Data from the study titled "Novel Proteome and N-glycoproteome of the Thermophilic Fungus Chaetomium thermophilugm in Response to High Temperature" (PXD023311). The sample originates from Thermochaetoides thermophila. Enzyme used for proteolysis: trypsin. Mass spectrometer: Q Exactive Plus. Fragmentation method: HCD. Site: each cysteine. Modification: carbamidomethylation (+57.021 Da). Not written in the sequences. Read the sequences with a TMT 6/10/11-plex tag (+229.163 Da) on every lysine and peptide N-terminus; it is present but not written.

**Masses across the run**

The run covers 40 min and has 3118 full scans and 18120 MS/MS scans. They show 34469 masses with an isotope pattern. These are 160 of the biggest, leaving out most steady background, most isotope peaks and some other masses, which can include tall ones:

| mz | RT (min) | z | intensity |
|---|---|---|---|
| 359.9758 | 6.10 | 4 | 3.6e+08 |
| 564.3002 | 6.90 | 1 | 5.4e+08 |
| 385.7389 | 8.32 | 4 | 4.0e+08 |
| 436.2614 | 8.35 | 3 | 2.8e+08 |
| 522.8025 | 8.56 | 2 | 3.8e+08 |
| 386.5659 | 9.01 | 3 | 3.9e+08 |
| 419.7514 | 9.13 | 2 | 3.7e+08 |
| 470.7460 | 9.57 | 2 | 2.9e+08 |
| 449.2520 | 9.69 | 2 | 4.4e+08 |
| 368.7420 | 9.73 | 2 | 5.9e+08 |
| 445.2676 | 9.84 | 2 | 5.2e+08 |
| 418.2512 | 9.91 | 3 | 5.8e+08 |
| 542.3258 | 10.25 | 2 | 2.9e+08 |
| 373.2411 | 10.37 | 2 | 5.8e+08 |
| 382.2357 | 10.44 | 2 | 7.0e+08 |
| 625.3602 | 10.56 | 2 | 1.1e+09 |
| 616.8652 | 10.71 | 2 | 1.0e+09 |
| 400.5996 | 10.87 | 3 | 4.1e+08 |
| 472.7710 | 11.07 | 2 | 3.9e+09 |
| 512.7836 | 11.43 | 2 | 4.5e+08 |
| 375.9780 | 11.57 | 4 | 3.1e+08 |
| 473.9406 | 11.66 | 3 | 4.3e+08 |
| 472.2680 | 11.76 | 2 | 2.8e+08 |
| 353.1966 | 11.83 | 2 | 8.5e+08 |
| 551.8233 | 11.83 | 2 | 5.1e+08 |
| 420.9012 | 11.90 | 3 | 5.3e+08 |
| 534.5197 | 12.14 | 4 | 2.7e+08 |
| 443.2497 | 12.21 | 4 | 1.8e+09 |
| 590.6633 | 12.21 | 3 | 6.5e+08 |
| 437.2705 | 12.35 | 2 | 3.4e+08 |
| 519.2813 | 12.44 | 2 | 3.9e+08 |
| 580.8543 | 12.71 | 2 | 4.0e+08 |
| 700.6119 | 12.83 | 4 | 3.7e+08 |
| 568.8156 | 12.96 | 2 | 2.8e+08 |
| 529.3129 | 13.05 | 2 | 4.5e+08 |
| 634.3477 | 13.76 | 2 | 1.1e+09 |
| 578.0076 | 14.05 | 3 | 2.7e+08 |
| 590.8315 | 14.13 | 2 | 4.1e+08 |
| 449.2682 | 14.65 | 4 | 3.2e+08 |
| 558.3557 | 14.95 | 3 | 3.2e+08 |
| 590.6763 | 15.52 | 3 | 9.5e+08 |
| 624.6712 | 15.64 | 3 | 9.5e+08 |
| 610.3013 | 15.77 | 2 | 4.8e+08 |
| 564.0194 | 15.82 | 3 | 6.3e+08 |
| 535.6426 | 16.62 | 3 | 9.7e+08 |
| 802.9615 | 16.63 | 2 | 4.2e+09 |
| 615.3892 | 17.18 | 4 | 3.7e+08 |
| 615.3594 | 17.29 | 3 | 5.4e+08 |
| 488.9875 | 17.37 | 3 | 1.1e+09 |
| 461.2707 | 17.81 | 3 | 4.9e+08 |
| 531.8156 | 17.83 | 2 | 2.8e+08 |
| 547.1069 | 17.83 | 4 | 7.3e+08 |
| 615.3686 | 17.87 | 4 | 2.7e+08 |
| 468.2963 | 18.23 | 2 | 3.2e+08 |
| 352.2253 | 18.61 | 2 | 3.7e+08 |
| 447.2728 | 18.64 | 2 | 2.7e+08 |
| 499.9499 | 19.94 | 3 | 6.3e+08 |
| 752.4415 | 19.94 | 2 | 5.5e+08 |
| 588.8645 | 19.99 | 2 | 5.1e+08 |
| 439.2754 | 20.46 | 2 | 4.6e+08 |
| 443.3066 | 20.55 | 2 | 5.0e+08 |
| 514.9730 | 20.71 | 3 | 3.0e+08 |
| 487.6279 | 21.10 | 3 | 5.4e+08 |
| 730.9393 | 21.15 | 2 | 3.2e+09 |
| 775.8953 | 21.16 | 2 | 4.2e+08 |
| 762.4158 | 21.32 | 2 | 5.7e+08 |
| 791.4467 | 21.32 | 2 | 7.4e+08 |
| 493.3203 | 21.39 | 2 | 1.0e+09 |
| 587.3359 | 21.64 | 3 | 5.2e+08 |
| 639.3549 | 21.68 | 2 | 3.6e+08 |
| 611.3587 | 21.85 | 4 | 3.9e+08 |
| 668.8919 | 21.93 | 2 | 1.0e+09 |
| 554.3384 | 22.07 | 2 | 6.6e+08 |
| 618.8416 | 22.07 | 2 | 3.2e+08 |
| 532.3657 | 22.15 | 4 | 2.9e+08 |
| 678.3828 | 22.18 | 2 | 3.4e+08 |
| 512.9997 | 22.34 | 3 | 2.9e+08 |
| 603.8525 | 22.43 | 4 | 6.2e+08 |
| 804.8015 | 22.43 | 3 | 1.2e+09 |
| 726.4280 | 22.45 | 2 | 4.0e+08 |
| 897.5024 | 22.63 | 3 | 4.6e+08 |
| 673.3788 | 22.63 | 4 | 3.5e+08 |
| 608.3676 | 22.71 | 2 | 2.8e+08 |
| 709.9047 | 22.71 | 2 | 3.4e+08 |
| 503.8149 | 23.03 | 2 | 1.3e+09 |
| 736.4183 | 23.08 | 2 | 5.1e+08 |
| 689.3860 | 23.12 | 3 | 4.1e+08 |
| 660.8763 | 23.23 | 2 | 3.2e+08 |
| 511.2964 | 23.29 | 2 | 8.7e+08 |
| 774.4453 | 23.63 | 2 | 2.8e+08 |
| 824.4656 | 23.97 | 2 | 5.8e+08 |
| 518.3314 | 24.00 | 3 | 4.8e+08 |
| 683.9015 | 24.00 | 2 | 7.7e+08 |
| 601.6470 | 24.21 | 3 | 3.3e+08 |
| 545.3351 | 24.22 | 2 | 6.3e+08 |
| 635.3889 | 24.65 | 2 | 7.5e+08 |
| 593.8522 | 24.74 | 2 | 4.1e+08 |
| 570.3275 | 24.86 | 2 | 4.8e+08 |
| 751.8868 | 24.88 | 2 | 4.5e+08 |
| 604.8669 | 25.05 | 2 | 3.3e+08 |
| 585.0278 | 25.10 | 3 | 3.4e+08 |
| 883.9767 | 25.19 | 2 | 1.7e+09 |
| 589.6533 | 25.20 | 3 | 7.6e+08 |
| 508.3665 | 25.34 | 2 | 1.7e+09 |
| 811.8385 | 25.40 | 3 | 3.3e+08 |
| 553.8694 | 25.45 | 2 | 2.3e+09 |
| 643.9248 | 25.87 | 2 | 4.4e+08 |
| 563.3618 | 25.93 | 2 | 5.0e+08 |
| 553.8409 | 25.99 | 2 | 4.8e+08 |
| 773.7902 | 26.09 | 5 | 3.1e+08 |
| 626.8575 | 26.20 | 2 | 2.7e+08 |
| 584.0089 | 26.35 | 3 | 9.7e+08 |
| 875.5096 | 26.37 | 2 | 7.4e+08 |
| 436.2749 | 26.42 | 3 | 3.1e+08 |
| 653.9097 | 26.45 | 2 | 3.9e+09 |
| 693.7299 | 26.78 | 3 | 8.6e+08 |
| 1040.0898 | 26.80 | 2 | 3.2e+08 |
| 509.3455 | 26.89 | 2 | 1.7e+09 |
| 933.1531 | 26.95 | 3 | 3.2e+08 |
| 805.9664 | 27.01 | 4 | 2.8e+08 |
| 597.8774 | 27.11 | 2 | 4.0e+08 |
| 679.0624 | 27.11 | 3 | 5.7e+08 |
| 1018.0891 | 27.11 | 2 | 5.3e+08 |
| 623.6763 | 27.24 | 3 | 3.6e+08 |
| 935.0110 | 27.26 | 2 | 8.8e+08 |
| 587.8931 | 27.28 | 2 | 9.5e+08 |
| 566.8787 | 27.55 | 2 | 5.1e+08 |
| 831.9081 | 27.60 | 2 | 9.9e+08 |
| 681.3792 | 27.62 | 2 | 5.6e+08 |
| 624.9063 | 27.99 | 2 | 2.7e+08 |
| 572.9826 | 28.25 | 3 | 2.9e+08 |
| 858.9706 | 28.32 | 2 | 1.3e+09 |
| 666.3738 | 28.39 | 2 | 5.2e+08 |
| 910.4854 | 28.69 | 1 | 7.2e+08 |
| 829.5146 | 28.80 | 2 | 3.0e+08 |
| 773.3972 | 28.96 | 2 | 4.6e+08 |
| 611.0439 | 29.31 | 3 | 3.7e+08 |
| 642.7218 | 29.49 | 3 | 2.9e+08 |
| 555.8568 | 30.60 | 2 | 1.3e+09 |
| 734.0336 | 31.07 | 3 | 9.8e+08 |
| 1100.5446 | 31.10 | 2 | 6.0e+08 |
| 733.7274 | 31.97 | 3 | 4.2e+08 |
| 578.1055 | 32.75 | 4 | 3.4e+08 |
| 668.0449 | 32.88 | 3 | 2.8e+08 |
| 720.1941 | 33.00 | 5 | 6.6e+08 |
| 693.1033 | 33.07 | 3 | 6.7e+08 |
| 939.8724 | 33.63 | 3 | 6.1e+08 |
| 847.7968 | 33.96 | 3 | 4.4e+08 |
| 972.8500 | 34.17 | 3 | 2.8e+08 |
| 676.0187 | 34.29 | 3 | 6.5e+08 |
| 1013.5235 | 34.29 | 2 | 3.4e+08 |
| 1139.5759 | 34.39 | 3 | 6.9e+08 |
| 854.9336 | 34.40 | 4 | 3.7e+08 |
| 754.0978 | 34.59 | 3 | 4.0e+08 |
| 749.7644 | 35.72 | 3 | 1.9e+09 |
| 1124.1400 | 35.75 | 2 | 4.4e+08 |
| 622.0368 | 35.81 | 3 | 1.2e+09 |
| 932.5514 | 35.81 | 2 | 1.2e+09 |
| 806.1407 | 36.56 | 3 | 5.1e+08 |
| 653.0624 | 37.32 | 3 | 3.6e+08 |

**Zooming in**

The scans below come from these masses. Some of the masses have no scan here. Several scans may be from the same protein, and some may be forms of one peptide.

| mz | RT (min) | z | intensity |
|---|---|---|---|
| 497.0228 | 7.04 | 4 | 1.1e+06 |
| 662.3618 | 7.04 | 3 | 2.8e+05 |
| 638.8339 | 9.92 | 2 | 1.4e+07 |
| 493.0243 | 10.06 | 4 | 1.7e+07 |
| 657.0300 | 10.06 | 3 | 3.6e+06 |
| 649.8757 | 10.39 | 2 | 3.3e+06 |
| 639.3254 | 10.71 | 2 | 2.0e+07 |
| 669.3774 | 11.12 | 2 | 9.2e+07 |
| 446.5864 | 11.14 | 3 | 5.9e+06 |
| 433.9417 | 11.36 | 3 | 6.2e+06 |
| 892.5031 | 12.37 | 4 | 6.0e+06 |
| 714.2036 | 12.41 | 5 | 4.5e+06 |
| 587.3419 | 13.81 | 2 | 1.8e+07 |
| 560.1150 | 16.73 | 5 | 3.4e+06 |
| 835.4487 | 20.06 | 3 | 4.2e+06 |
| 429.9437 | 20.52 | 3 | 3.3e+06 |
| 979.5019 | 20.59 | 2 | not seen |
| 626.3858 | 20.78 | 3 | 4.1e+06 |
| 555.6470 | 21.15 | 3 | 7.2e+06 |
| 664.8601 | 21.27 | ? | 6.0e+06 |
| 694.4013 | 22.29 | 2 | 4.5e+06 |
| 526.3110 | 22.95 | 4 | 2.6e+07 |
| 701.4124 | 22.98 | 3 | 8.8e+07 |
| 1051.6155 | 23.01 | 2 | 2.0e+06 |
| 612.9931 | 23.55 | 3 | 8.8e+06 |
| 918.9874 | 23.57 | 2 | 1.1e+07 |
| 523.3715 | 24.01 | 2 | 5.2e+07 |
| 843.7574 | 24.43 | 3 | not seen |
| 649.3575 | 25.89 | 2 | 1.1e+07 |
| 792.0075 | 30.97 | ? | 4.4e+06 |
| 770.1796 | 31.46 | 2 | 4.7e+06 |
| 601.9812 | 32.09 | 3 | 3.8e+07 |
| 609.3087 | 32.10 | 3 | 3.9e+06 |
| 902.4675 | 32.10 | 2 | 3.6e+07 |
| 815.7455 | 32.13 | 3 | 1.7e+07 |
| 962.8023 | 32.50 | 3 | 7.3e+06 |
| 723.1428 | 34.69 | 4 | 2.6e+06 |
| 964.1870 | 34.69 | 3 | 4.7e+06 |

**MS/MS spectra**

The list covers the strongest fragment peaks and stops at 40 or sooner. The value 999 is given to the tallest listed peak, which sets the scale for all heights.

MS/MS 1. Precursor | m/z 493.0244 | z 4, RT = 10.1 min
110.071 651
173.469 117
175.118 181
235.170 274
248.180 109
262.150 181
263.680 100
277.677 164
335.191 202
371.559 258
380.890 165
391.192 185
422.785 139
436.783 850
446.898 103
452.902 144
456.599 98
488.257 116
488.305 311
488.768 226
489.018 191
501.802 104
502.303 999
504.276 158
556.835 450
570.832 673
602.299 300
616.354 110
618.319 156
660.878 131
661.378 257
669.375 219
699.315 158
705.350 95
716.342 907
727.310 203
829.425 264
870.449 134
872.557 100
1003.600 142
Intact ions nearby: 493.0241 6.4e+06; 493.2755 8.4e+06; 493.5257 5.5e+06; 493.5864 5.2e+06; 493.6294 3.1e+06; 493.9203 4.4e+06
What each peak is: Imm-H (110.071), y1 (175.118), b6^3+ (380.890), b4^2+ (436.783), b8^3+ (456.599), y4 (488.257), p-NH3^4+ (488.768), p-NH3^4+ isotope (489.018), b5^2+ (502.303), b6^2+ (570.832), y5 (602.299), y6-NH3 (699.315), y6 (716.342), y7 (829.425), b4 (872.557), b5 (1003.600)
Putative IDs:
- KVGEMHINNNAQR 99%

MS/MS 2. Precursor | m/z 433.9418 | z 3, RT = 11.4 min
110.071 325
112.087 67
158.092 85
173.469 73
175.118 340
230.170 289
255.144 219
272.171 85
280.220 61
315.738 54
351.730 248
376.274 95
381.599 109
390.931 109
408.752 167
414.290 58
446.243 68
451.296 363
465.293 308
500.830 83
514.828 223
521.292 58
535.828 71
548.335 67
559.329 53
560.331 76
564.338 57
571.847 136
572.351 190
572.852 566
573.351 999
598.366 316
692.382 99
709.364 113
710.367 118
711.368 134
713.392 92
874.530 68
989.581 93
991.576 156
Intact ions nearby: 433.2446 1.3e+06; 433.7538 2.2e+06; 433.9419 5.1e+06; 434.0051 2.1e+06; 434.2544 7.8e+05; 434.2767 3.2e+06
What each peak is: Imm-R-NH3 (112.087), y1-NH3 (158.092), y1 (175.118), intact tag (230.170), y2-NH3 (255.144), y2 (272.171), b2^2+ (351.730), b4^2+ (408.752), b5^2+ (465.293), b6^2+ (514.828), y6 (598.366), y7 (713.392)
Putative IDs:
- KN(deam)GGIVPR 99%

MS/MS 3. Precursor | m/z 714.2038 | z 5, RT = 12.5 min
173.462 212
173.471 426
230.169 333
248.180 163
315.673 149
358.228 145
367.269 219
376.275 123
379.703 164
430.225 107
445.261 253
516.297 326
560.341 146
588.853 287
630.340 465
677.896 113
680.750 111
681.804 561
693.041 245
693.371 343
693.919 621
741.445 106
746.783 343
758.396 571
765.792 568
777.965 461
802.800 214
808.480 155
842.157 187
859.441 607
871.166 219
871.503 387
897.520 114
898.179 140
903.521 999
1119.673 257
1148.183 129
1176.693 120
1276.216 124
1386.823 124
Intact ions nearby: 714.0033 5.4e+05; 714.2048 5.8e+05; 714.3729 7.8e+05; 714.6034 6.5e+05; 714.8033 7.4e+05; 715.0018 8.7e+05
What each peak is: intact tag (230.169), b1 (358.228), y2^2+ (367.269), y1 (376.275), b2 (445.261), b3 (516.297), y6^2+ (560.341), y7^2+ (588.853), b4 (630.340), y13^3+ (680.750), y9^2+ (693.919), y15^3+ (746.783), b5 (758.396), y16^3+ (765.792), y11^2+ (777.965), y17^3+ (808.480), y18^3+ (842.157), b6 (859.441), y19^3+ (871.166), y19^3+ isotope (871.503), y20^3+ (903.521), y6 (1119.673), y16^2+ (1148.183), y7 (1176.693), y9 (1386.823)
Putative IDs:
- QSANQTPSTQGPTQKPAPIGPSSDKK 99%

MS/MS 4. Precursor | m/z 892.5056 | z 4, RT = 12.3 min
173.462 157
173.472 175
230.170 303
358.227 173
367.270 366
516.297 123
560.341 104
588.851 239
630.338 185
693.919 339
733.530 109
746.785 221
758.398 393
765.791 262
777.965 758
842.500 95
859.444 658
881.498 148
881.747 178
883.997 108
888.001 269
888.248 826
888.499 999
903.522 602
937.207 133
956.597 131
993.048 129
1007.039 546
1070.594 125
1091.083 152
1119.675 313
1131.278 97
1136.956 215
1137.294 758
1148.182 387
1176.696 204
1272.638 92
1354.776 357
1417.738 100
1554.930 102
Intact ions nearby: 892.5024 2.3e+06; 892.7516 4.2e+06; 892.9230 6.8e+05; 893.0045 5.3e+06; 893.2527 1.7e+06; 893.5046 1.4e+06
Same neutral mass as scan 3, at another charge and at about the same time. Shared peaks include scan 3's y7, y7^2+, y9^2+, y11^2+, y15^3+, y16^2+, y16^3+ and y20^3+.
What each peak is: intact tag (230.170), b1 (358.227), y2^2+ (367.270), b3 (516.297), y6^2+ (560.341), y7^2+ (588.851), b4 (630.338), y9^2+ (693.919), y2 (733.530), y15^3+ (746.785), b5 (758.398), y16^3+ (765.791), y11^2+ (777.965), b6 (859.444), p-H2O^4+ (888.001), p-NH3^4+ (888.248), p-NH3^4+ isotope (888.499), y20^3+ (903.522), y21^3+ (937.207), y12^2+ (956.597), b15^2+ (1007.039), y25^3+ (1070.594), b17^2+ (1091.083), y6 (1119.675), y16^2+ (1148.182), y7 (1176.696), b10 (1272.638), y20^2+ (1354.776), b24^2+ (1417.738), y11 (1554.930)
Putative IDs:
- QSANQTPSTQGPTQKPAPIGPSSDKK 99%

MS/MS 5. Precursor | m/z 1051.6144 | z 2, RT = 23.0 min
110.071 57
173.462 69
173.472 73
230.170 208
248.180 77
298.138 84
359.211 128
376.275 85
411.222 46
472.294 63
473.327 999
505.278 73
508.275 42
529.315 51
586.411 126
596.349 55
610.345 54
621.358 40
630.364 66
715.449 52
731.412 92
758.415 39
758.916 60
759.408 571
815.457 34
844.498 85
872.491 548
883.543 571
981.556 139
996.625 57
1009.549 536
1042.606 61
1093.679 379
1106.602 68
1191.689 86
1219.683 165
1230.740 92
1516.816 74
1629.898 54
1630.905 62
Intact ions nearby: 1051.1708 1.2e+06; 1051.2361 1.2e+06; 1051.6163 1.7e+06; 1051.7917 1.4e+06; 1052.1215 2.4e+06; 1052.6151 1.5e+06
What each peak is: Imm-H (110.071), intact tag (230.170), PAE internal (298.138), b1 (359.211), y1 (376.275), IPAE internal (411.222), b2 (472.294), y2 (473.327), b7^2+ (505.278), PIPAE internal (508.275), b3 (529.315), y3 (586.411), b9^2+ (610.345), PIPAEI internal (621.358), b4 (630.364), y4 (715.449), a5 (731.412), b12^2+ (758.916), b5 (759.408), b13^2+ (815.457), a6 (844.498), b6 (872.491), y6 (883.543), a7 (981.556), y7 (996.625), b7 (1009.549), p-H2O^2+ (1042.606), y8 (1093.679), b8 (1106.602), a9 (1191.689), b9 (1219.683), y9 (1230.740), b12 (1516.816), b13 (1629.898), b13 isotope (1630.905)
Putative IDs:
- ELGTEIHPIPAEIPK 99%

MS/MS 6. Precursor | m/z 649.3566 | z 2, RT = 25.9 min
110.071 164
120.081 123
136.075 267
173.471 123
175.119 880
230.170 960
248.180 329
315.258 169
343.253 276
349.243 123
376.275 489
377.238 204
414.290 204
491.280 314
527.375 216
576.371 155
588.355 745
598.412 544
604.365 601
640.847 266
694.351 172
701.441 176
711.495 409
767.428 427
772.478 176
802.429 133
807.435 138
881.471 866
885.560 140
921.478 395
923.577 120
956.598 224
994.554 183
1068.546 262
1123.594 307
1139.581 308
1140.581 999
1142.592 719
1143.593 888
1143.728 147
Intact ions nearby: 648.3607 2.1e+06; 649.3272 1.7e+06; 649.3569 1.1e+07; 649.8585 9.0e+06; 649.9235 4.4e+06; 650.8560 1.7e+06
What each peak is: Imm-F (120.081), Imm-Y (136.075), y1 (175.119), intact tag (230.170), a1 (349.243), b1 (377.238), b2 (491.280), a3 (576.371), b3 (604.365), p-NH3^2+ (640.847), y5 (694.351), b4 (767.428), y6 (807.435), b5 (881.471), y7 (921.478), b6 (994.554), b7 (1123.594)
Putative IDs:
- FNLYNIER 99%
Probable co-eluting peptide: IALAIPDK, charge 2, m/z 649.93; its peaks: y1 (376.275), b2 (414.290), b3 (527.375), y3 (588.355), b4 (598.412), y4 (701.441), b5 (711.495), y5 (772.478), y6 (885.560), b7 (923.577), y7 (956.598)

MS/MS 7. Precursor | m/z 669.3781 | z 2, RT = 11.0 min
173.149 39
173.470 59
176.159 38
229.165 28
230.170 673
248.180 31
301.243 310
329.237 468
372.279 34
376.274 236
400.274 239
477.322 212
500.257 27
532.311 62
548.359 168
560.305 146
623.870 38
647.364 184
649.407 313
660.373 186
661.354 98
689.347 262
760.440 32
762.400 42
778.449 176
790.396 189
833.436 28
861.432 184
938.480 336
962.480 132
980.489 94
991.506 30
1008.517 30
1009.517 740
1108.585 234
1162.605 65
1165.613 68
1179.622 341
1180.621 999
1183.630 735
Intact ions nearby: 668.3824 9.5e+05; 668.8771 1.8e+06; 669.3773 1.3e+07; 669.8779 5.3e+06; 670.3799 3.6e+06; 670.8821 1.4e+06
What each peak is: intact tag (230.170), a1 (301.243), b1 (329.237), a2 (372.279), y1 (376.274), b2 (400.274), y2 (477.322), a3 (532.311), y3 (548.359), b3 (560.305), y4 (649.407), p-H2O^2+ (660.373), a4 (661.354), b4 (689.347), y5-H2O (760.440), a5 (762.400), y5 (778.449), b5 (790.396), a6 (833.436), b6 (861.432), y6 (938.480), b7 (962.480), y7-H2O (991.506), y7 (1009.517)
Putative IDs:
- VACETATK 99%

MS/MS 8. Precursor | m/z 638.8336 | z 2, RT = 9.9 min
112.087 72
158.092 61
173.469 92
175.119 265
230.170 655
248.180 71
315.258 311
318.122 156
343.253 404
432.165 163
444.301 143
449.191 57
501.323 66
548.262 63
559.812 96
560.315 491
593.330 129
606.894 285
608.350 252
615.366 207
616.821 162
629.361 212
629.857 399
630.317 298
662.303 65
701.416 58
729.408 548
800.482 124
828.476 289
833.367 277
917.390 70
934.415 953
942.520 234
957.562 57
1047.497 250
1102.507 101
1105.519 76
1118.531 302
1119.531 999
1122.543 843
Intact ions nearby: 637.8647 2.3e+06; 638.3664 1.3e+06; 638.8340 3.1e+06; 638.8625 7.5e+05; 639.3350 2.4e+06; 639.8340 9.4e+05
What each peak is: Imm-R-NH3 (112.087), y1-NH3 (158.092), y1 (175.119), intact tag (230.170), a1 (315.258), y2-NH3 (318.122), b1 (343.253), y3-NH3 (432.165), b2 (444.301), y3 (449.191), b3 (501.323), y4 (548.262), b4 (615.366), p-NH3^2+ (630.317), y5 (662.303), a5 (701.416), b5 (729.408), a6 (800.482), b6 (828.476), y7 (833.367), y8-NH3 (917.390), y8 (934.415), b7 (942.520)
Putative IDs:
- ITGNNVNCR 99%

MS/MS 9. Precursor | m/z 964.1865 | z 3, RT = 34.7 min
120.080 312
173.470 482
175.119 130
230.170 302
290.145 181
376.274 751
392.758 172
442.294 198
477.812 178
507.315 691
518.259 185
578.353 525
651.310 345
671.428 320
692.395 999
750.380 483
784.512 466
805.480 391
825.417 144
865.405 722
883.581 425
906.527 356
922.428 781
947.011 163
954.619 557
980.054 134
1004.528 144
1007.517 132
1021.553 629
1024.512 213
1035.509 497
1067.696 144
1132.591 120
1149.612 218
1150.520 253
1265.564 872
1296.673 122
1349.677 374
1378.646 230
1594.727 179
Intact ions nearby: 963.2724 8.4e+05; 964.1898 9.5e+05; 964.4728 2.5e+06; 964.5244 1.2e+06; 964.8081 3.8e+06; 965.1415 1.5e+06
What each peak is: y1 (175.119), intact tag (230.170), y2 (290.145), y4 (518.259), b4 (671.428), y6-H2O (750.380), b5 (784.512), y7 (825.417), b6 (883.581), b7 (954.619), y9 (1024.512), b8 (1067.696), y12 (1349.677)
Putative IDs:
- TLNLLVAIEEQSPDIAQGLHLDDR as its M+1 isotope 90%

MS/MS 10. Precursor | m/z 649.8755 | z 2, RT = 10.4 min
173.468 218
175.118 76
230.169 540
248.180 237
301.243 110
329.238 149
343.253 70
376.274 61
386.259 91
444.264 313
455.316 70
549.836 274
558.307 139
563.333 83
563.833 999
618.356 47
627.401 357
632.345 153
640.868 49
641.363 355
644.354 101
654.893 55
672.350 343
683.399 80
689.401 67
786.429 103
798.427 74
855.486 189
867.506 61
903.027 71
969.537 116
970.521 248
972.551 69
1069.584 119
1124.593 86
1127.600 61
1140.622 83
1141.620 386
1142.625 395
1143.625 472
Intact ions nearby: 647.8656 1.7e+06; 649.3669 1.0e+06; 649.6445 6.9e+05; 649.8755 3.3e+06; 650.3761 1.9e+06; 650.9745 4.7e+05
What each peak is: intact tag (230.169), a1 (301.243), b1 (329.238), b2 (444.264), PK internal (455.316), b3 (558.307), b6^2+ (563.833), y4 (627.401), p-H2O^2+ (640.868), p-NH3^2+ (641.363), a4 (644.354), b4 (672.350), NNPK internal (683.399), y6 (855.486), y7 (970.521)
Putative IDs:
- VDNNPKPG 95%

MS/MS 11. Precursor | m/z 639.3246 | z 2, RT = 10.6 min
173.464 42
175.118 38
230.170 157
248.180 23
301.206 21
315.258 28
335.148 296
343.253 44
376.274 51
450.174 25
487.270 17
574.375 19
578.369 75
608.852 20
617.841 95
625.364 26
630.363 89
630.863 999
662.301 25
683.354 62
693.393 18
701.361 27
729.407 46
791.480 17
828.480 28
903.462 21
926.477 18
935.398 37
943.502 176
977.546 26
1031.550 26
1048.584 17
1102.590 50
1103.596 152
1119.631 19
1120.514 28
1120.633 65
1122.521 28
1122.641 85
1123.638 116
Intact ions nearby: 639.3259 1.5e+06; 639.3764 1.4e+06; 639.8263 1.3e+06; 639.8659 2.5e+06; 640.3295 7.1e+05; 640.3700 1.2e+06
Relative to scan 8, the neutral mass is about 0.98 Da heavier. Recurring here: scan 8's b1, b5, b6 and y1. Shifted by that mass: scan 8's b7 to 943.502, y3 to 450.174, y8 to 935.398.
What each peak is: y1 (175.118), intact tag (230.170), a1 (315.258), y2 (335.148), b1 (343.253), y3 (450.174), b5 (729.407), b6 (828.480), b7-NH3 (926.477), y8 (935.398), b7 (943.502)
Putative IDs:
- ITGNNVN(deam)CR 99%

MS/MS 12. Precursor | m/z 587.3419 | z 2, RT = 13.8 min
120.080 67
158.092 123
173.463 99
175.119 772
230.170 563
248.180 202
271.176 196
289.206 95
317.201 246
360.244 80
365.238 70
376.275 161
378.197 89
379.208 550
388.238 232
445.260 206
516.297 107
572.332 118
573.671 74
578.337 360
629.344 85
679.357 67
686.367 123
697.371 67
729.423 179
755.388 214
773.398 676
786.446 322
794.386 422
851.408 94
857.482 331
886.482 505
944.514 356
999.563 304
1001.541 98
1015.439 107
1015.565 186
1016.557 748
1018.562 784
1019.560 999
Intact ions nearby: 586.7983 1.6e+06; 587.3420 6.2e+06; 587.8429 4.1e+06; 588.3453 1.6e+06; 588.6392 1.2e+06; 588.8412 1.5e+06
What each peak is: y1-NH3 (158.092), y1 (175.119), intact tag (230.170), y2-NH3 (271.176), a1 (289.206), b1 (317.201), a2 (360.244), b2 (388.238), b3 (445.260), p-H2O^2+ (578.337), b5 (629.344), b6 (686.367), y7 (729.423), b7-H2O (755.388), b7 (773.398), y8 (786.446), y9 (857.482), b8 (886.482), b9 (999.563)
Putative IDs:
- SAGPSGSILR 99%

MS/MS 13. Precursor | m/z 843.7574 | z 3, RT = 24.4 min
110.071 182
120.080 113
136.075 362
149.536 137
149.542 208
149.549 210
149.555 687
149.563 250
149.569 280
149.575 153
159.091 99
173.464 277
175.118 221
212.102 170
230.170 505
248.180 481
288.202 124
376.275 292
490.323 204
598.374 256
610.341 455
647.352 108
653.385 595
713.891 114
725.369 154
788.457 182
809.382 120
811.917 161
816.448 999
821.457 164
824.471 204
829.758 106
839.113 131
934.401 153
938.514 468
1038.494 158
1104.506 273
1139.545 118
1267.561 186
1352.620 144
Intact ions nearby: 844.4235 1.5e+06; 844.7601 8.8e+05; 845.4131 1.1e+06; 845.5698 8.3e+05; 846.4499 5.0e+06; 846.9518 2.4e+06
What each peak is: Imm-H (110.071), Imm-F (120.080), Imm-Y (136.075), y1 (175.118), intact tag (230.170), y2 (288.202), b2 (490.323), y5 (610.341), b3 (653.385), y6 (725.369), a4 (788.457), b4 (816.448), y9 (1038.494), y10 (1139.545)
Putative IDs:
- FLYYPPPAPDTPTDN(deam)HANIR 90%

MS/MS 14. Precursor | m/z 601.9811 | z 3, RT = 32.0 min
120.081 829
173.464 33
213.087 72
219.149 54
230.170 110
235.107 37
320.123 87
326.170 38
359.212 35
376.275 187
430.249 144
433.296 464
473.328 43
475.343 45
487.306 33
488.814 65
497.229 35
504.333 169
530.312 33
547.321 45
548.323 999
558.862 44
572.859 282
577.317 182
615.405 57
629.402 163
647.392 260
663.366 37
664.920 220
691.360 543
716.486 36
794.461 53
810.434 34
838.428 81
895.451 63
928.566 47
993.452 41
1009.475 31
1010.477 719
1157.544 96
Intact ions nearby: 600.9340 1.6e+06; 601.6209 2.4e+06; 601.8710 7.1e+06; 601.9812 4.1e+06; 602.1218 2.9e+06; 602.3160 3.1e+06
What each peak is: Imm-F (120.081), intact tag (230.170), FGD internal (320.123), b1 (359.212), y1 (376.275), b2 (430.249), y2 (433.296), y3-H2O (530.312), y3 (548.323), b3 (577.317), y4 (647.392), a4 (663.366), b4 (691.360), y5 (794.461), a5 (810.434), b5 (838.428), b6 (895.451), b7-NH3 (993.452), b7 (1010.477), b8 (1157.544)
Putative IDs:
- EAFNFGDFVDGK 99%

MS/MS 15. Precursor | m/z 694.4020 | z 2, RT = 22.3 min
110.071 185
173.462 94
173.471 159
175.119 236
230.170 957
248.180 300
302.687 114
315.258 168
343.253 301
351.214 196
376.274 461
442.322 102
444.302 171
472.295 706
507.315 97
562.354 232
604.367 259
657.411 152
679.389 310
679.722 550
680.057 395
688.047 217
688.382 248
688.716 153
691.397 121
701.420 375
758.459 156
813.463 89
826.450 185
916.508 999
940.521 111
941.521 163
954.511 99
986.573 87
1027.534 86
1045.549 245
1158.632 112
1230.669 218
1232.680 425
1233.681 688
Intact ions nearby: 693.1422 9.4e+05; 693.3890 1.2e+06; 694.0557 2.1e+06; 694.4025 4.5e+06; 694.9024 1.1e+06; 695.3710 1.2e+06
What each peak is: intact tag (230.170), a1 (315.258), b1 (343.253), y1 (376.274), a2 (444.302), b2 (472.295), y2 (562.354), y3 (691.397), b6 (826.450), y6 (916.508), y7-H2O (1027.534), y7 (1045.549)
Putative IDs:
- LEPGAEWK 99%

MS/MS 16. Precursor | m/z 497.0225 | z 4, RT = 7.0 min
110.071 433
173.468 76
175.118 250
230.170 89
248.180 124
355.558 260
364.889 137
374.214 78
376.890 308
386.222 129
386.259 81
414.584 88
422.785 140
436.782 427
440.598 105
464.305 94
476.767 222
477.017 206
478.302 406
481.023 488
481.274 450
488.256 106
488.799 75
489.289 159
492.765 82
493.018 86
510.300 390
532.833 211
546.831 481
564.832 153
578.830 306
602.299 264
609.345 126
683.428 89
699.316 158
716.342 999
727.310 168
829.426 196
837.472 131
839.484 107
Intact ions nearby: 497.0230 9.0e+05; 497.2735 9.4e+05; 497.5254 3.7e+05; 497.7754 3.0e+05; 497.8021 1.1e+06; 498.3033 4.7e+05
Against scan 1, the neutral mass is about 15.99 Da heavier. Shared peaks include that scan's b4^2+, y1, y4, y5, y6 and y7. Moved by the same mass, divided by the ion's charge: scan 1's b5^2+ to 510.300, b6^2+ to 578.830, b6^3+ to 386.222.
What each peak is: Imm-H (110.071), y1 (175.118), intact tag (230.170), y3 (374.214), b6^3+ (386.222), b4^2+ (436.782), p-CH4SO^4+ (481.023), p-CH4SO^4+ isotope (481.274), y4 (488.256), p-NH3^4+ (492.765), p-NH3^4+ isotope (493.018), b5^2+ (510.300), b6^2+ (578.830), y5 (602.299), y6-NH3 (699.316), y6 (716.342), y7 (829.426)
Putative IDs:
- KVGEM(ox)HINNNAQR 99%

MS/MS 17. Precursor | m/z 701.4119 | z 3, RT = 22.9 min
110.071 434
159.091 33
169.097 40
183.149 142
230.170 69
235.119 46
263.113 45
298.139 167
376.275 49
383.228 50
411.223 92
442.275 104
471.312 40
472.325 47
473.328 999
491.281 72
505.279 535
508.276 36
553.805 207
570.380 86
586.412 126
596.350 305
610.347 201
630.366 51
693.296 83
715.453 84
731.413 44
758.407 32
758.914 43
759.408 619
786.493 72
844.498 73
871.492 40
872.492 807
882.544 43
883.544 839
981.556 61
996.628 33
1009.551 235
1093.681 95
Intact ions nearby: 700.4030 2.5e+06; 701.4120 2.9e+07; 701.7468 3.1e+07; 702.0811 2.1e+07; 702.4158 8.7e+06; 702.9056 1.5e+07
Same neutral mass as scan 5, in a different charge state and at about the same time. The peaks in common include scan 5's b12^2+, y1, y2, y3, y4, y6, y7 and y8.
What each peak is: Imm-H (110.071), PA internal (169.097), intact tag (230.170), HP internal (235.119), PAE internal (298.139), y1 (376.275), IPAE internal (411.223), y6^2+ (442.275), y2 (473.328), b7^2+ (505.279), PIPAE internal (508.276), b8^2+ (553.805), y3 (586.412), b9^2+ (610.347), b4 (630.366), y4 (715.453), a5 (731.413), b12^2+ (758.914), b5 (759.408), y5 (786.493), a6 (844.498), b6 (872.492), y6 (883.544), a7 (981.556), y7 (996.628), b7 (1009.551), y8 (1093.681)
Putative IDs:
- ELGTEIHPIPAEIPK 98%

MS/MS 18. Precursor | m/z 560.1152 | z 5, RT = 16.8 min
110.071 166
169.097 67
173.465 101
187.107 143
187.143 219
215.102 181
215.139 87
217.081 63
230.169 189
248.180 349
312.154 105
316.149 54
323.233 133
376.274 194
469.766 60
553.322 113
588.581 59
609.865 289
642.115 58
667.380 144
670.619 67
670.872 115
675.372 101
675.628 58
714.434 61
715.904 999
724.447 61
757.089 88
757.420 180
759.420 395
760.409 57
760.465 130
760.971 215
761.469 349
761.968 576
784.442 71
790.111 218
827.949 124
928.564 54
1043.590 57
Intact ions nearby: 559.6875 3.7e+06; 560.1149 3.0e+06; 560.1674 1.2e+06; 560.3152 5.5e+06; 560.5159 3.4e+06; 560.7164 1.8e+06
What each peak is: Imm-H (110.071), intact tag (230.169), y3^2+ (323.233), y1 (376.274), y7^2+ (553.322), y8^2+ (609.865), y9^2+ (667.380), y10^2+ (715.904), y11^2+ (759.420), y12^2+ (827.949)
Putative IDs:
- VDTIVVSAQHSPDITTEELRK 90%

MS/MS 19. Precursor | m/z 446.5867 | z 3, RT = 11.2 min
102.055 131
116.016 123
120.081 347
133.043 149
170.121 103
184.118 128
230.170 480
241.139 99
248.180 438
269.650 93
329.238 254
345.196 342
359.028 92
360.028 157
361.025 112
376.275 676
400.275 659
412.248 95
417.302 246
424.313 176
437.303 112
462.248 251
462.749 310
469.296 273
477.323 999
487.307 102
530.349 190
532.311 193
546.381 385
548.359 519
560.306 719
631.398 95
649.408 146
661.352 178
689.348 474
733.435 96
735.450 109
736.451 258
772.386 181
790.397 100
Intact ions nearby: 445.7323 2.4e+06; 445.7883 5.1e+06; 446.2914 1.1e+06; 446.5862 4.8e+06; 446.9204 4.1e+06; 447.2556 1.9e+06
Same neutral mass as scan 7, in a different charge state and at about the same time. Recurring here: scan 7's b2, b3, b4, b5, y1, y2, y3 and y4.
What each peak is: Imm-E (102.055), Imm-C(cam) (133.043), intact tag (230.170), b1 (329.238), y1 (376.275), b2 (400.275), y2 (477.323), y3-H2O (530.349), a3 (532.311), y3 (548.359), b3 (560.306), y4-H2O (631.398), y4 (649.408), a4 (661.352), b4 (689.348), b5-H2O (772.386), b5 (790.397)
Putative IDs:
- VACETATK 99%

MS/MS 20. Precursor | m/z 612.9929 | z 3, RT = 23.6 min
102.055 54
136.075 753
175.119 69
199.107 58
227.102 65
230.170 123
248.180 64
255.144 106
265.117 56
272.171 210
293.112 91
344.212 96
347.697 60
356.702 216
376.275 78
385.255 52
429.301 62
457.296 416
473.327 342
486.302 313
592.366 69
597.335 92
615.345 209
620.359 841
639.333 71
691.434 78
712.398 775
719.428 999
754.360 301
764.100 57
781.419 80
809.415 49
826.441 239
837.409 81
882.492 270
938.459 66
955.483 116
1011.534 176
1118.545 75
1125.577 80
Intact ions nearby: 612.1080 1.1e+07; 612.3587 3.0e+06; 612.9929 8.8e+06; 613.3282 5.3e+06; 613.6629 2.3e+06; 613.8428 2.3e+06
What each peak is: Imm-E (102.055), Imm-Y (136.075), y1 (175.119), PE-CO internal (199.107), PE internal (227.102), intact tag (230.170), y2-NH3 (255.144), YE-CO internal (265.117), y2 (272.171), YE internal (293.112), b1 (344.212), y6-H2O^2+ (347.697), y6^2+ (356.702), y3 (385.255), a2 (429.301), b2 (457.296), y4 (486.302), a3 (592.366), y5-H2O (597.335), y5 (615.345), b3 (620.359), a4 (691.434), y6 (712.398), b4 (719.428), y7-NH3 (809.415), y7 (826.441), b5 (882.492), y8-NH3 (938.459), y8 (955.483), b6 (1011.534), y9 (1118.545), b7 (1125.577)
Putative IDs:
- NLYVYENPETIPR 99%

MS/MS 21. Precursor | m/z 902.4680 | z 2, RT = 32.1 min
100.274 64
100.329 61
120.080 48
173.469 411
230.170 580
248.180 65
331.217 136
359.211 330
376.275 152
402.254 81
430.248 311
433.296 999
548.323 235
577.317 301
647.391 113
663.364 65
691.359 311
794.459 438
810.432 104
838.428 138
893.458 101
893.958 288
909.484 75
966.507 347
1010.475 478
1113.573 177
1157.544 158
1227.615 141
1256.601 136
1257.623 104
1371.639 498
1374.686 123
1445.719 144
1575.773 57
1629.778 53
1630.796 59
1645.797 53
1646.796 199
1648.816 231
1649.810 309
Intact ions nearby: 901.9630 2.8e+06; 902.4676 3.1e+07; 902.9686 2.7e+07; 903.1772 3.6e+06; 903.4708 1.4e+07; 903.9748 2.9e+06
The same neutral mass as scan 14, at another charge and at about the same time. Shared peaks include scan 14's b5, b7, b8, y1, y2, y3, y4 and y5.
What each peak is: Imm-F (120.080), intact tag (230.170), a1 (331.217), b1 (359.211), y1 (376.275), a2 (402.254), b2 (430.248), y2 (433.296), y3 (548.323), b3 (577.317), y4 (647.391), a4 (663.364), b4 (691.359), y5 (794.459), a5 (810.432), b5 (838.428), p-H2O^2+ (893.458), p-NH3^2+ (893.958), y6 (909.484), y7 (966.507), b7 (1010.475), y8 (1113.573), b8 (1157.544), y9 (1227.615), b9 (1256.601), b10 (1371.639), y10 (1374.686), y11 (1445.719)
Putative IDs:
- EAFNFGDFVDGK 99%

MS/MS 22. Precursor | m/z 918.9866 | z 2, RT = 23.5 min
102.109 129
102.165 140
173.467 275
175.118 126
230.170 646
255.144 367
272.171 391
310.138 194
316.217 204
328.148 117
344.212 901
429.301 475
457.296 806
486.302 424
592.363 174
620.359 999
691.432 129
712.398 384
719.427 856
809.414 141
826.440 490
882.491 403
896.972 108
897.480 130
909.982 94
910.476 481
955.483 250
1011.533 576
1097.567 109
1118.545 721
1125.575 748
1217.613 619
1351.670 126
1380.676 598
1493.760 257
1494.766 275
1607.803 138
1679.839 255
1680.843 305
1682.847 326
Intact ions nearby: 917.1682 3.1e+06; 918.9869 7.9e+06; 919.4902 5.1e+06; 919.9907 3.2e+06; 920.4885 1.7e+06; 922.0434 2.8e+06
The same neutral mass as scan 20, in a different charge state and at about the same time. Recurring here: scan 20's b7, y1, y2, y4, y6, y7, y8 and y9.
What each peak is: y1 (175.118), intact tag (230.170), y2-NH3 (255.144), y2 (272.171), PET-H2O internal (310.138), a1 (316.217), PET internal (328.148), b1 (344.212), a2 (429.301), b2 (457.296), y4 (486.302), a3 (592.363), b3 (620.359), a4 (691.432), y6 (712.398), b4 (719.427), y7-NH3 (809.414), y7 (826.440), b5 (882.491), p-H2O^2+ (909.982), p-NH3^2+ (910.476), y8 (955.483), b6 (1011.533), y9 (1118.545), b7 (1125.575), y10 (1217.613), b9 (1351.670), y11 (1380.676), y12 (1493.760), y12 isotope (1494.766)
Putative IDs:
- NLYVYENPETIPR 99%

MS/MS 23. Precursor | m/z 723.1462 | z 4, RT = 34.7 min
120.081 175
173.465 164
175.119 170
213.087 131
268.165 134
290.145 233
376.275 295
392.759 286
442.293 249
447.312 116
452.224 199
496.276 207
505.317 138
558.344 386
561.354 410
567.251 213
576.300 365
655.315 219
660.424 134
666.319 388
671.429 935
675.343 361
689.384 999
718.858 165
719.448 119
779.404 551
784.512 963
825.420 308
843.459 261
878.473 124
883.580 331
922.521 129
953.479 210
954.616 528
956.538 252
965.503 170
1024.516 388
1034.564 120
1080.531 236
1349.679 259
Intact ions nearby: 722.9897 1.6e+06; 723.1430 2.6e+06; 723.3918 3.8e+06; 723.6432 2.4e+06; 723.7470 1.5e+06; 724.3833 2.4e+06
What each peak is: y1 (175.119), PD internal (213.087), y2 (290.145), b3 (558.344), y5 (655.315), b4 (671.429), y12^2+ (675.343), y13^2+ (718.858), b5 (784.512), y7 (825.420), b6 (883.580), y8 (953.479), b7 (954.616), y9 (1024.516), y12 (1349.679)
Putative IDs:
- TLNLLVAIEEQSPDIAQGLHLDDR 90%

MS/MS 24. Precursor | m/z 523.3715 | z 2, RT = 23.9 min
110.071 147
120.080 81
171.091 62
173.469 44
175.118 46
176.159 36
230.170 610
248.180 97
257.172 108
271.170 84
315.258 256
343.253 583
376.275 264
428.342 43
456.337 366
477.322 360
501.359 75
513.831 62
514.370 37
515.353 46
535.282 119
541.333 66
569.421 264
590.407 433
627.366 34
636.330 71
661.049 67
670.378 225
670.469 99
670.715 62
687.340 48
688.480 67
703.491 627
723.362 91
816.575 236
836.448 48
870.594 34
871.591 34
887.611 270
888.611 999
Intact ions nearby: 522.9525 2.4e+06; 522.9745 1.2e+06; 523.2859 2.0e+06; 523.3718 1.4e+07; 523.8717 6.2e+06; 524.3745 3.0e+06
What each peak is: none
Putative IDs: none found

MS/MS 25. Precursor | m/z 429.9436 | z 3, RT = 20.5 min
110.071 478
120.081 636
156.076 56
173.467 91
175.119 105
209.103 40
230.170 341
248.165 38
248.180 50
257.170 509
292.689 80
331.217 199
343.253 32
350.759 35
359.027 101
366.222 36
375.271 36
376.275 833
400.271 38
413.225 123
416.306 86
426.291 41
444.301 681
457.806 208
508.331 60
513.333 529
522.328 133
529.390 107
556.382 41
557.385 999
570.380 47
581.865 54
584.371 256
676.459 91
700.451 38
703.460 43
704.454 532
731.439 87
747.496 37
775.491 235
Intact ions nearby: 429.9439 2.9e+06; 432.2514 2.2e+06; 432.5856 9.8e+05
What each peak is: Imm-H (110.071), Imm-F (120.081), AH internal (209.103), intact tag (230.170), y2^2+ (257.170), y3^2+ (292.689), b1 (331.217), y4^2+ (366.222), y1 (376.275), a2 (416.306), b2-H2O (426.291), b2 (444.301), y2 (513.333), a3 (529.390), b3 (557.385), y3 (584.371), a4 (676.459), b4 (704.454), y4 (731.439), a5 (747.496), b5 (775.491)
Putative IDs:
- TLLFAHK 99%

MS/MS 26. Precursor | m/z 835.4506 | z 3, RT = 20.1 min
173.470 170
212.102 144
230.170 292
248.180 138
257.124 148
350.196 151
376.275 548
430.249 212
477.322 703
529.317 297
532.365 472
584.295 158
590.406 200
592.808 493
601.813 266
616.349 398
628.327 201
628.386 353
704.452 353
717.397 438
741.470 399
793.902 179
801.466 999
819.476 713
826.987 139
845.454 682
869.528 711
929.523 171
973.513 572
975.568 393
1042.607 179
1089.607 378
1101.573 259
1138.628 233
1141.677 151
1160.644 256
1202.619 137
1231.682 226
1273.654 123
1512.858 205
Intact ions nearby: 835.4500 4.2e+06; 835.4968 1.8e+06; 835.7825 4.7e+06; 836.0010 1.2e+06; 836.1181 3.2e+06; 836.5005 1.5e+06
What each peak is: intact tag (230.170), QQ internal (257.124), y1 (376.275), y2 (477.322), y3 (590.406), b4 (616.349), y4 (704.452), b5 (717.397), y5-H2O (801.466), y5 (819.476), b6 (845.454), b7 (973.513), y7 (975.568), y8 (1089.607), b8 (1101.573), y9 (1160.644), b9 (1202.619), y10 (1231.682), b10 (1273.654)
Putative IDs:
- LDSATQQQTAAANGVDNLTK 99%

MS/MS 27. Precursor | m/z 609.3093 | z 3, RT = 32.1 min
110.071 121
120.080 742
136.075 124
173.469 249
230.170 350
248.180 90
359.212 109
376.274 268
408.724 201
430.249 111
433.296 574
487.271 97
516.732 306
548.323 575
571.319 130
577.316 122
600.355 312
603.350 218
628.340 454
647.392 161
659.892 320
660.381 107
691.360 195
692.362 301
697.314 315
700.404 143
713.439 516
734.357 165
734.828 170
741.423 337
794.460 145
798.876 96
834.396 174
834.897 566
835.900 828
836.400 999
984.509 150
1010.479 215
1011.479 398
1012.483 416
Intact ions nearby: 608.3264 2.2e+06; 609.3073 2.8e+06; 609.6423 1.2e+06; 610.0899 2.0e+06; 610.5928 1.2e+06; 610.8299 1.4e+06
Compared with scan 14, this peptide measures about 21.98 Da heavier. Recurring here: that scan's b2, b3, b4, y1, y2, y3, y4 and y5.
What each peak is: Imm-F (120.080), intact tag (230.170), b1 (359.212), y1 (376.274), b2 (430.249), y2 (433.296), y3 (548.323), b3 (577.316), y4 (647.392), b4 (691.360), y11^2+ (734.357), y5 (794.460)
Putative IDs:
- EAFNFGDFVDGK plus a sodium ion in place of a proton (+21.982 Da), site not determined 90%

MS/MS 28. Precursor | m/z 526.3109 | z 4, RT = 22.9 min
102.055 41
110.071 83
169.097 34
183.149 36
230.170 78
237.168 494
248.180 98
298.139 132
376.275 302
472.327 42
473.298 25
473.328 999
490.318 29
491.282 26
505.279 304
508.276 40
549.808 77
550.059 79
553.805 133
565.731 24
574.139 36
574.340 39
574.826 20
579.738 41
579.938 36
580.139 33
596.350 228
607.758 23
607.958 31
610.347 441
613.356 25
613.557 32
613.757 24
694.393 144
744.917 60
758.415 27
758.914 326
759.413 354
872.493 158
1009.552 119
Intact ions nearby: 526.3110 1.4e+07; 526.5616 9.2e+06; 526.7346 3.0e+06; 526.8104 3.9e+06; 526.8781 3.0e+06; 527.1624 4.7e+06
Same neutral mass as scan 5, in a different charge state and at about the same time. Shared peaks include scan 5's b5, b6, b7, b7^2+, b9^2+, b12^2+, y1 and y2.
What each peak is: Imm-E (102.055), Imm-H (110.071), PA internal (169.097), intact tag (230.170), y2^2+ (237.168), PAE internal (298.139), y1 (376.275), y2 (473.328), b7^2+ (505.279), PIPAE internal (508.276), b8^2+ (553.805), b9^2+ (610.347), b11^2+ (694.393), b12^2+ (758.914), b5 (759.413), b6 (872.493), b7 (1009.552)
Putative IDs:
- ELGTEIHPIPAEIPK 99%

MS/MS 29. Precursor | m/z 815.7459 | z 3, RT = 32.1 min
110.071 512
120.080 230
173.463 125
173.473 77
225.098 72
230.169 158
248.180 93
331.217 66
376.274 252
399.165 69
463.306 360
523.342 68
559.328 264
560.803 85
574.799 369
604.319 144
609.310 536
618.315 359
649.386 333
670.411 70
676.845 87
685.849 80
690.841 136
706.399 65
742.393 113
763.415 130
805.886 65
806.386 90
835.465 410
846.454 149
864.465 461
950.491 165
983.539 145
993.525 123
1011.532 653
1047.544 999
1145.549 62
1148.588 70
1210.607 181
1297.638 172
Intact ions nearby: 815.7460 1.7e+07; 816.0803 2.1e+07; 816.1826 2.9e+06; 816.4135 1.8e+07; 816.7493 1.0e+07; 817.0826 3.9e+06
What each peak is: Imm-H (110.071), Imm-F (120.080), HS internal (225.098), intact tag (230.169), b1 (331.217), y1 (376.274), PDW internal (399.165), y2 (463.306), b3 (559.328), b8^2+ (574.799), b9-H2O^2+ (609.310), b9^2+ (618.315), y3 (649.386), b10-H2O^2+ (690.841), b4 (706.399), b5 (763.415), b12^2+ (805.886), b12^2+ isotope (806.386), y4 (835.465), b6-H2O (846.454), b6 (864.465), y5 (950.491), a7 (983.539), b7-H2O (993.525), b7 (1011.532), y6 (1047.544), b8 (1148.588), y7 (1210.607), y8 (1297.638)
Putative IDs:
- TIDFGTFHSYPDWWSK 99%

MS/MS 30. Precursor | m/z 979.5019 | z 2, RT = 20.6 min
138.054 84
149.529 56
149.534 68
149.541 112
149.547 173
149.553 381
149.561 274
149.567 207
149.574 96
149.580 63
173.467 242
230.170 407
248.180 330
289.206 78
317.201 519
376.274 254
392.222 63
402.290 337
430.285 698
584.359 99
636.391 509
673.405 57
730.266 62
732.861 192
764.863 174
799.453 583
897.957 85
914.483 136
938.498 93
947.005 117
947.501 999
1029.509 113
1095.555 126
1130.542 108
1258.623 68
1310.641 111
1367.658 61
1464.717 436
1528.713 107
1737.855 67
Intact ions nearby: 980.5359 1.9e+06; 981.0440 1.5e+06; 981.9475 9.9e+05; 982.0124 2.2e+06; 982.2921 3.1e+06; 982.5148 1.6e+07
What each peak is: intact tag (230.170), a1 (289.206), b1 (317.201), y1 (376.274), a2 (402.290), b2 (430.285), b4 (584.359), y3 (636.391), y11-CH4SO^2+ (732.861), y11^2+ (764.863), y4 (799.453), y5 (914.483), p-CH4SO^2+ (947.501), y6 (1029.509), b9-CH4SO (1095.555), y7 (1130.542), y9-CH4SO (1310.641), y10-CH4SO (1367.658), y11-CH4SO (1464.717), y11 (1528.713)
Putative IDs:
- SIPGPM(ox)TDDYPYK 99%

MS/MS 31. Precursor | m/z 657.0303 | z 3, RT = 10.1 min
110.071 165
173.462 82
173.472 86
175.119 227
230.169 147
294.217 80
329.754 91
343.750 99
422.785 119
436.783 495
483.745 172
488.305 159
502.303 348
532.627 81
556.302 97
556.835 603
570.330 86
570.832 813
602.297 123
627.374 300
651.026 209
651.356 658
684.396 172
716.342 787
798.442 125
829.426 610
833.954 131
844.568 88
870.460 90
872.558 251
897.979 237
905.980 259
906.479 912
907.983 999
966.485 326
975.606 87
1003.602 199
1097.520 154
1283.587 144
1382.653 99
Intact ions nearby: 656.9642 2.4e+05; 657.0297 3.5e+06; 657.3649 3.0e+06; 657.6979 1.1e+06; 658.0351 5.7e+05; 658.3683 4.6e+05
Same neutral mass as scan 1, in a different charge state and at about the same time. The peaks in common include scan 1's b4^2+, b5, b5^2+, b6^2+, y1, y5, y6 and y7.
What each peak is: Imm-H (110.071), y1 (175.119), intact tag (230.169), b1^2+ (294.217), b2^2+ (343.750), b4^2+ (436.783), y8^2+ (483.745), b5^2+ (502.303), b6^2+ (570.832), y5 (602.297), b7^2+ (627.374), p-H2O^3+ (651.026), p-NH3^3+ (651.356), b8^2+ (684.396), y6 (716.342), b10^2+ (798.442), y7 (829.426), b11^2+ (833.954), a4 (844.568), b4 (872.558), b12^2+ (897.979), y8 (966.485), a5 (975.606), b5 (1003.602), y9 (1097.520), y11 (1283.587), y12 (1382.653)
Putative IDs:
- KVGEMHINNNAQR 99%

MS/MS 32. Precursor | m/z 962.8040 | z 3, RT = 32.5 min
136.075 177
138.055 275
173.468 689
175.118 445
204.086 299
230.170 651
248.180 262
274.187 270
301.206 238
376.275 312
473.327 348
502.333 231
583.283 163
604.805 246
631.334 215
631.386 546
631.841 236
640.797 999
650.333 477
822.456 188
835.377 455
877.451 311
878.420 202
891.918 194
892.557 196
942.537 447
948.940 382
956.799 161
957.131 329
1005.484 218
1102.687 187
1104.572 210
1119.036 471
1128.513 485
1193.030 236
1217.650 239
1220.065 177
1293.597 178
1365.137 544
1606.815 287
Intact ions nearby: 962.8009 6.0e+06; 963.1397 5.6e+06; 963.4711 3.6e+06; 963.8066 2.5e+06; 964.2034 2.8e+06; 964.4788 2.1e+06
What each peak is: Imm-Y (136.075), y1 (175.118), intact tag (230.170), b1 (301.206), y4 (502.333), b8^2+ (583.283), b9^2+ (640.797), b4 (650.333), b12^2+ (835.377), y7 (877.451), b6 (878.420), b13^2+ (891.918), b14^2+ (948.940), p-H2O^3+ (956.799), p-NH3^3+ (957.131), b15^2+ (1005.484), y9 (1104.572), y18^2+ (1119.036), b17^2+ (1128.513), b18^2+ (1193.030), y10 (1217.650), y20^2+ (1220.065), y21^2+ (1293.597), y13 (1606.815)
Putative IDs:
- AFSDNNMRDPYEINLMDELTLR 99%

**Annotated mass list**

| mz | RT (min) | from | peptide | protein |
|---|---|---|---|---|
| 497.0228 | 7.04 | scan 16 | KVGEM(ox)HINNNAQR | Uncharacterized protein (G0RZ59) |
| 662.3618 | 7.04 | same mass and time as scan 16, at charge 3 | KVGEM(ox)HINNNAQR | Uncharacterized protein (G0RZ59) |
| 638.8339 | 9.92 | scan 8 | ITGNNVNCR | N-acetylmuramoyl-L-alanine amidase (G0RZV3) |
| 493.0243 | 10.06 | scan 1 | KVGEMHINNNAQR | Uncharacterized protein (G0RZ59) |
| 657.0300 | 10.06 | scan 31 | KVGEMHINNNAQR | Uncharacterized protein (G0RZ59) |
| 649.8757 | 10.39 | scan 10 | VDNNPKPG | N-acetylmuramoyl-L-alanine amidase (G0RZV3) |
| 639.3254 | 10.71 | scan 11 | ITGNNVN(deam)CR | N-acetylmuramoyl-L-alanine amidase (G0RZV3) |
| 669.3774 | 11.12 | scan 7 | VACETATK | S-adenosylmethionine synthase (G0S098) |
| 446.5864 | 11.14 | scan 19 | VACETATK | S-adenosylmethionine synthase (G0S098) |
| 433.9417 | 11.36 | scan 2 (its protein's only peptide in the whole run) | KN(deam)GGIVPR | Secreted protein (G0SFS7) (rests on one peptide) |
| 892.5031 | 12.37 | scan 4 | QSANQTPSTQGPTQKPAPIGPSSDKK | Uncharacterized protein (G0RZ59) |
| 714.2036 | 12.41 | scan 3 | QSANQTPSTQGPTQKPAPIGPSSDKK | Uncharacterized protein (G0RZ59) |
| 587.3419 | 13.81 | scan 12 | SAGPSGSILR | Fe2OG dioxygenase domain-containing protein (G0SG45) |
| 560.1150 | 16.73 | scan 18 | VDTIVVSAQHSPDITTEELRK | S-adenosylmethionine synthase (G0S098) |
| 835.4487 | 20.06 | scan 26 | LDSATQQQTAAANGVDNLTK | Uncharacterized protein (G0RZ59) |
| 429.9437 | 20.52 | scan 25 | TLLFAHK | S-adenosylmethionine synthase (G0S098) |
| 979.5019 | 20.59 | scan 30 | SIPGPM(ox)TDDYPYK | N-acetylmuramoyl-L-alanine amidase (G0RZV3) |
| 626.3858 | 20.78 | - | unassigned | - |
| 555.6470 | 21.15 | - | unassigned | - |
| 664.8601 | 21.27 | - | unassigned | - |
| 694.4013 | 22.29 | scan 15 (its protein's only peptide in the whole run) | LEPGAEWK | Uncharacterized protein (G0SET5) (rests on one peptide) |
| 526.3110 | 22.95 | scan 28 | ELGTEIHPIPAEIPK | ATP-dependent RNA helicase DHH1 (G0S2S5) |
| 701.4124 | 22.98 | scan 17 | ELGTEIHPIPAEIPK | ATP-dependent RNA helicase DHH1 (G0S2S5) |
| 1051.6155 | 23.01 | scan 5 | ELGTEIHPIPAEIPK | ATP-dependent RNA helicase DHH1 (G0S2S5) |
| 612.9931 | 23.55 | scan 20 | NLYVYENPETIPR | ATP-dependent RNA helicase DHH1 (G0S2S5) |
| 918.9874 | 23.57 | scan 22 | NLYVYENPETIPR | ATP-dependent RNA helicase DHH1 (G0S2S5) |
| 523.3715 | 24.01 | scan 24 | unassigned | - |
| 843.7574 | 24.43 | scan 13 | FLYYPPPAPDTPTDN(deam)HANIR | Fe2OG dioxygenase domain-containing protein (G0SG45) |
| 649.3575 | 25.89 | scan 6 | FNLYNIER | ATP-dependent RNA helicase DHH1 (G0S2S5) |
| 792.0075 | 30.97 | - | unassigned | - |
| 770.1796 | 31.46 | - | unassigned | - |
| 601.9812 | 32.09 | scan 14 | EAFNFGDFVDGK | Fe2OG dioxygenase domain-containing protein (G0SG45) |
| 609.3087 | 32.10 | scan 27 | EAFNFGDFVDGK and a sodium ion in place of a proton (+21.982 Da), position not fixed by the fragments | Fe2OG dioxygenase domain-containing protein (G0SG45) |
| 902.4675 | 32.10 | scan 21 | EAFNFGDFVDGK | Fe2OG dioxygenase domain-containing protein (G0SG45) |
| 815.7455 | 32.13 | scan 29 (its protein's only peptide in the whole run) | TIDFGTFHSYPDWWSK | Mannan endo-1,4-beta-mannosidase A (G0RYT9) (rests on one peptide) |
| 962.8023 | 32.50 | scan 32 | AFSDNNMRDPYEINLMDELTLR | ATP-dependent RNA helicase DHH1 (G0S2S5) |
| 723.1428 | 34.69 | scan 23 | TLNLLVAIEEQSPDIAQGLHLDDR | S-adenosylmethionine synthase (G0S098) |
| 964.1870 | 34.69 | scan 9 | TLNLLVAIEEQSPDIAQGLHLDDR as its M+1 isotope | S-adenosylmethionine synthase (G0S098) |

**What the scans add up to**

- Scans 1, 3, 4, 16, 26 and 31: 3 peptides of Uncharacterized protein (CTHT_0001800, G0RZ59, Chaetomium thermophilum). These scans cover residues 229-254 and 389-421 of its 588 residues.
- Scans 5, 6, 17, 20, 22, 28 and 32: 4 peptides of ATP-dependent RNA helicase DHH1 (CTHT_0018310, G0S2S5, Chaetomium thermophilum). These scans cover residues 231-252 and 389-424 of its 554 residues.
- Scans 7, 9, 18, 19, 23 and 25: 4 peptides of S-adenosylmethionine synthase (CTHT_0009260, G0S098, Chaetomium thermophilum). These scans cover residues 57-64, 106-129, 156-162 and 203-223 of its 399 residues.
- Scans 8, 10, 11 and 30: 3 peptides of N-acetylmuramoyl-L-alanine amidase (CTHT_0004320, G0RZV3, Chaetomium thermophilum). These scans cover residues 24-32, 104-116 and 174-181 of its 237 residues.
- Scans 12, 13, 14, 21 and 27: 3 peptides of Fe2OG dioxygenase domain-containing protein (CTHT_0064990, G0SG45, Chaetomium thermophilum). These scans cover residues 99-110 and 163-192 of its 384 residues.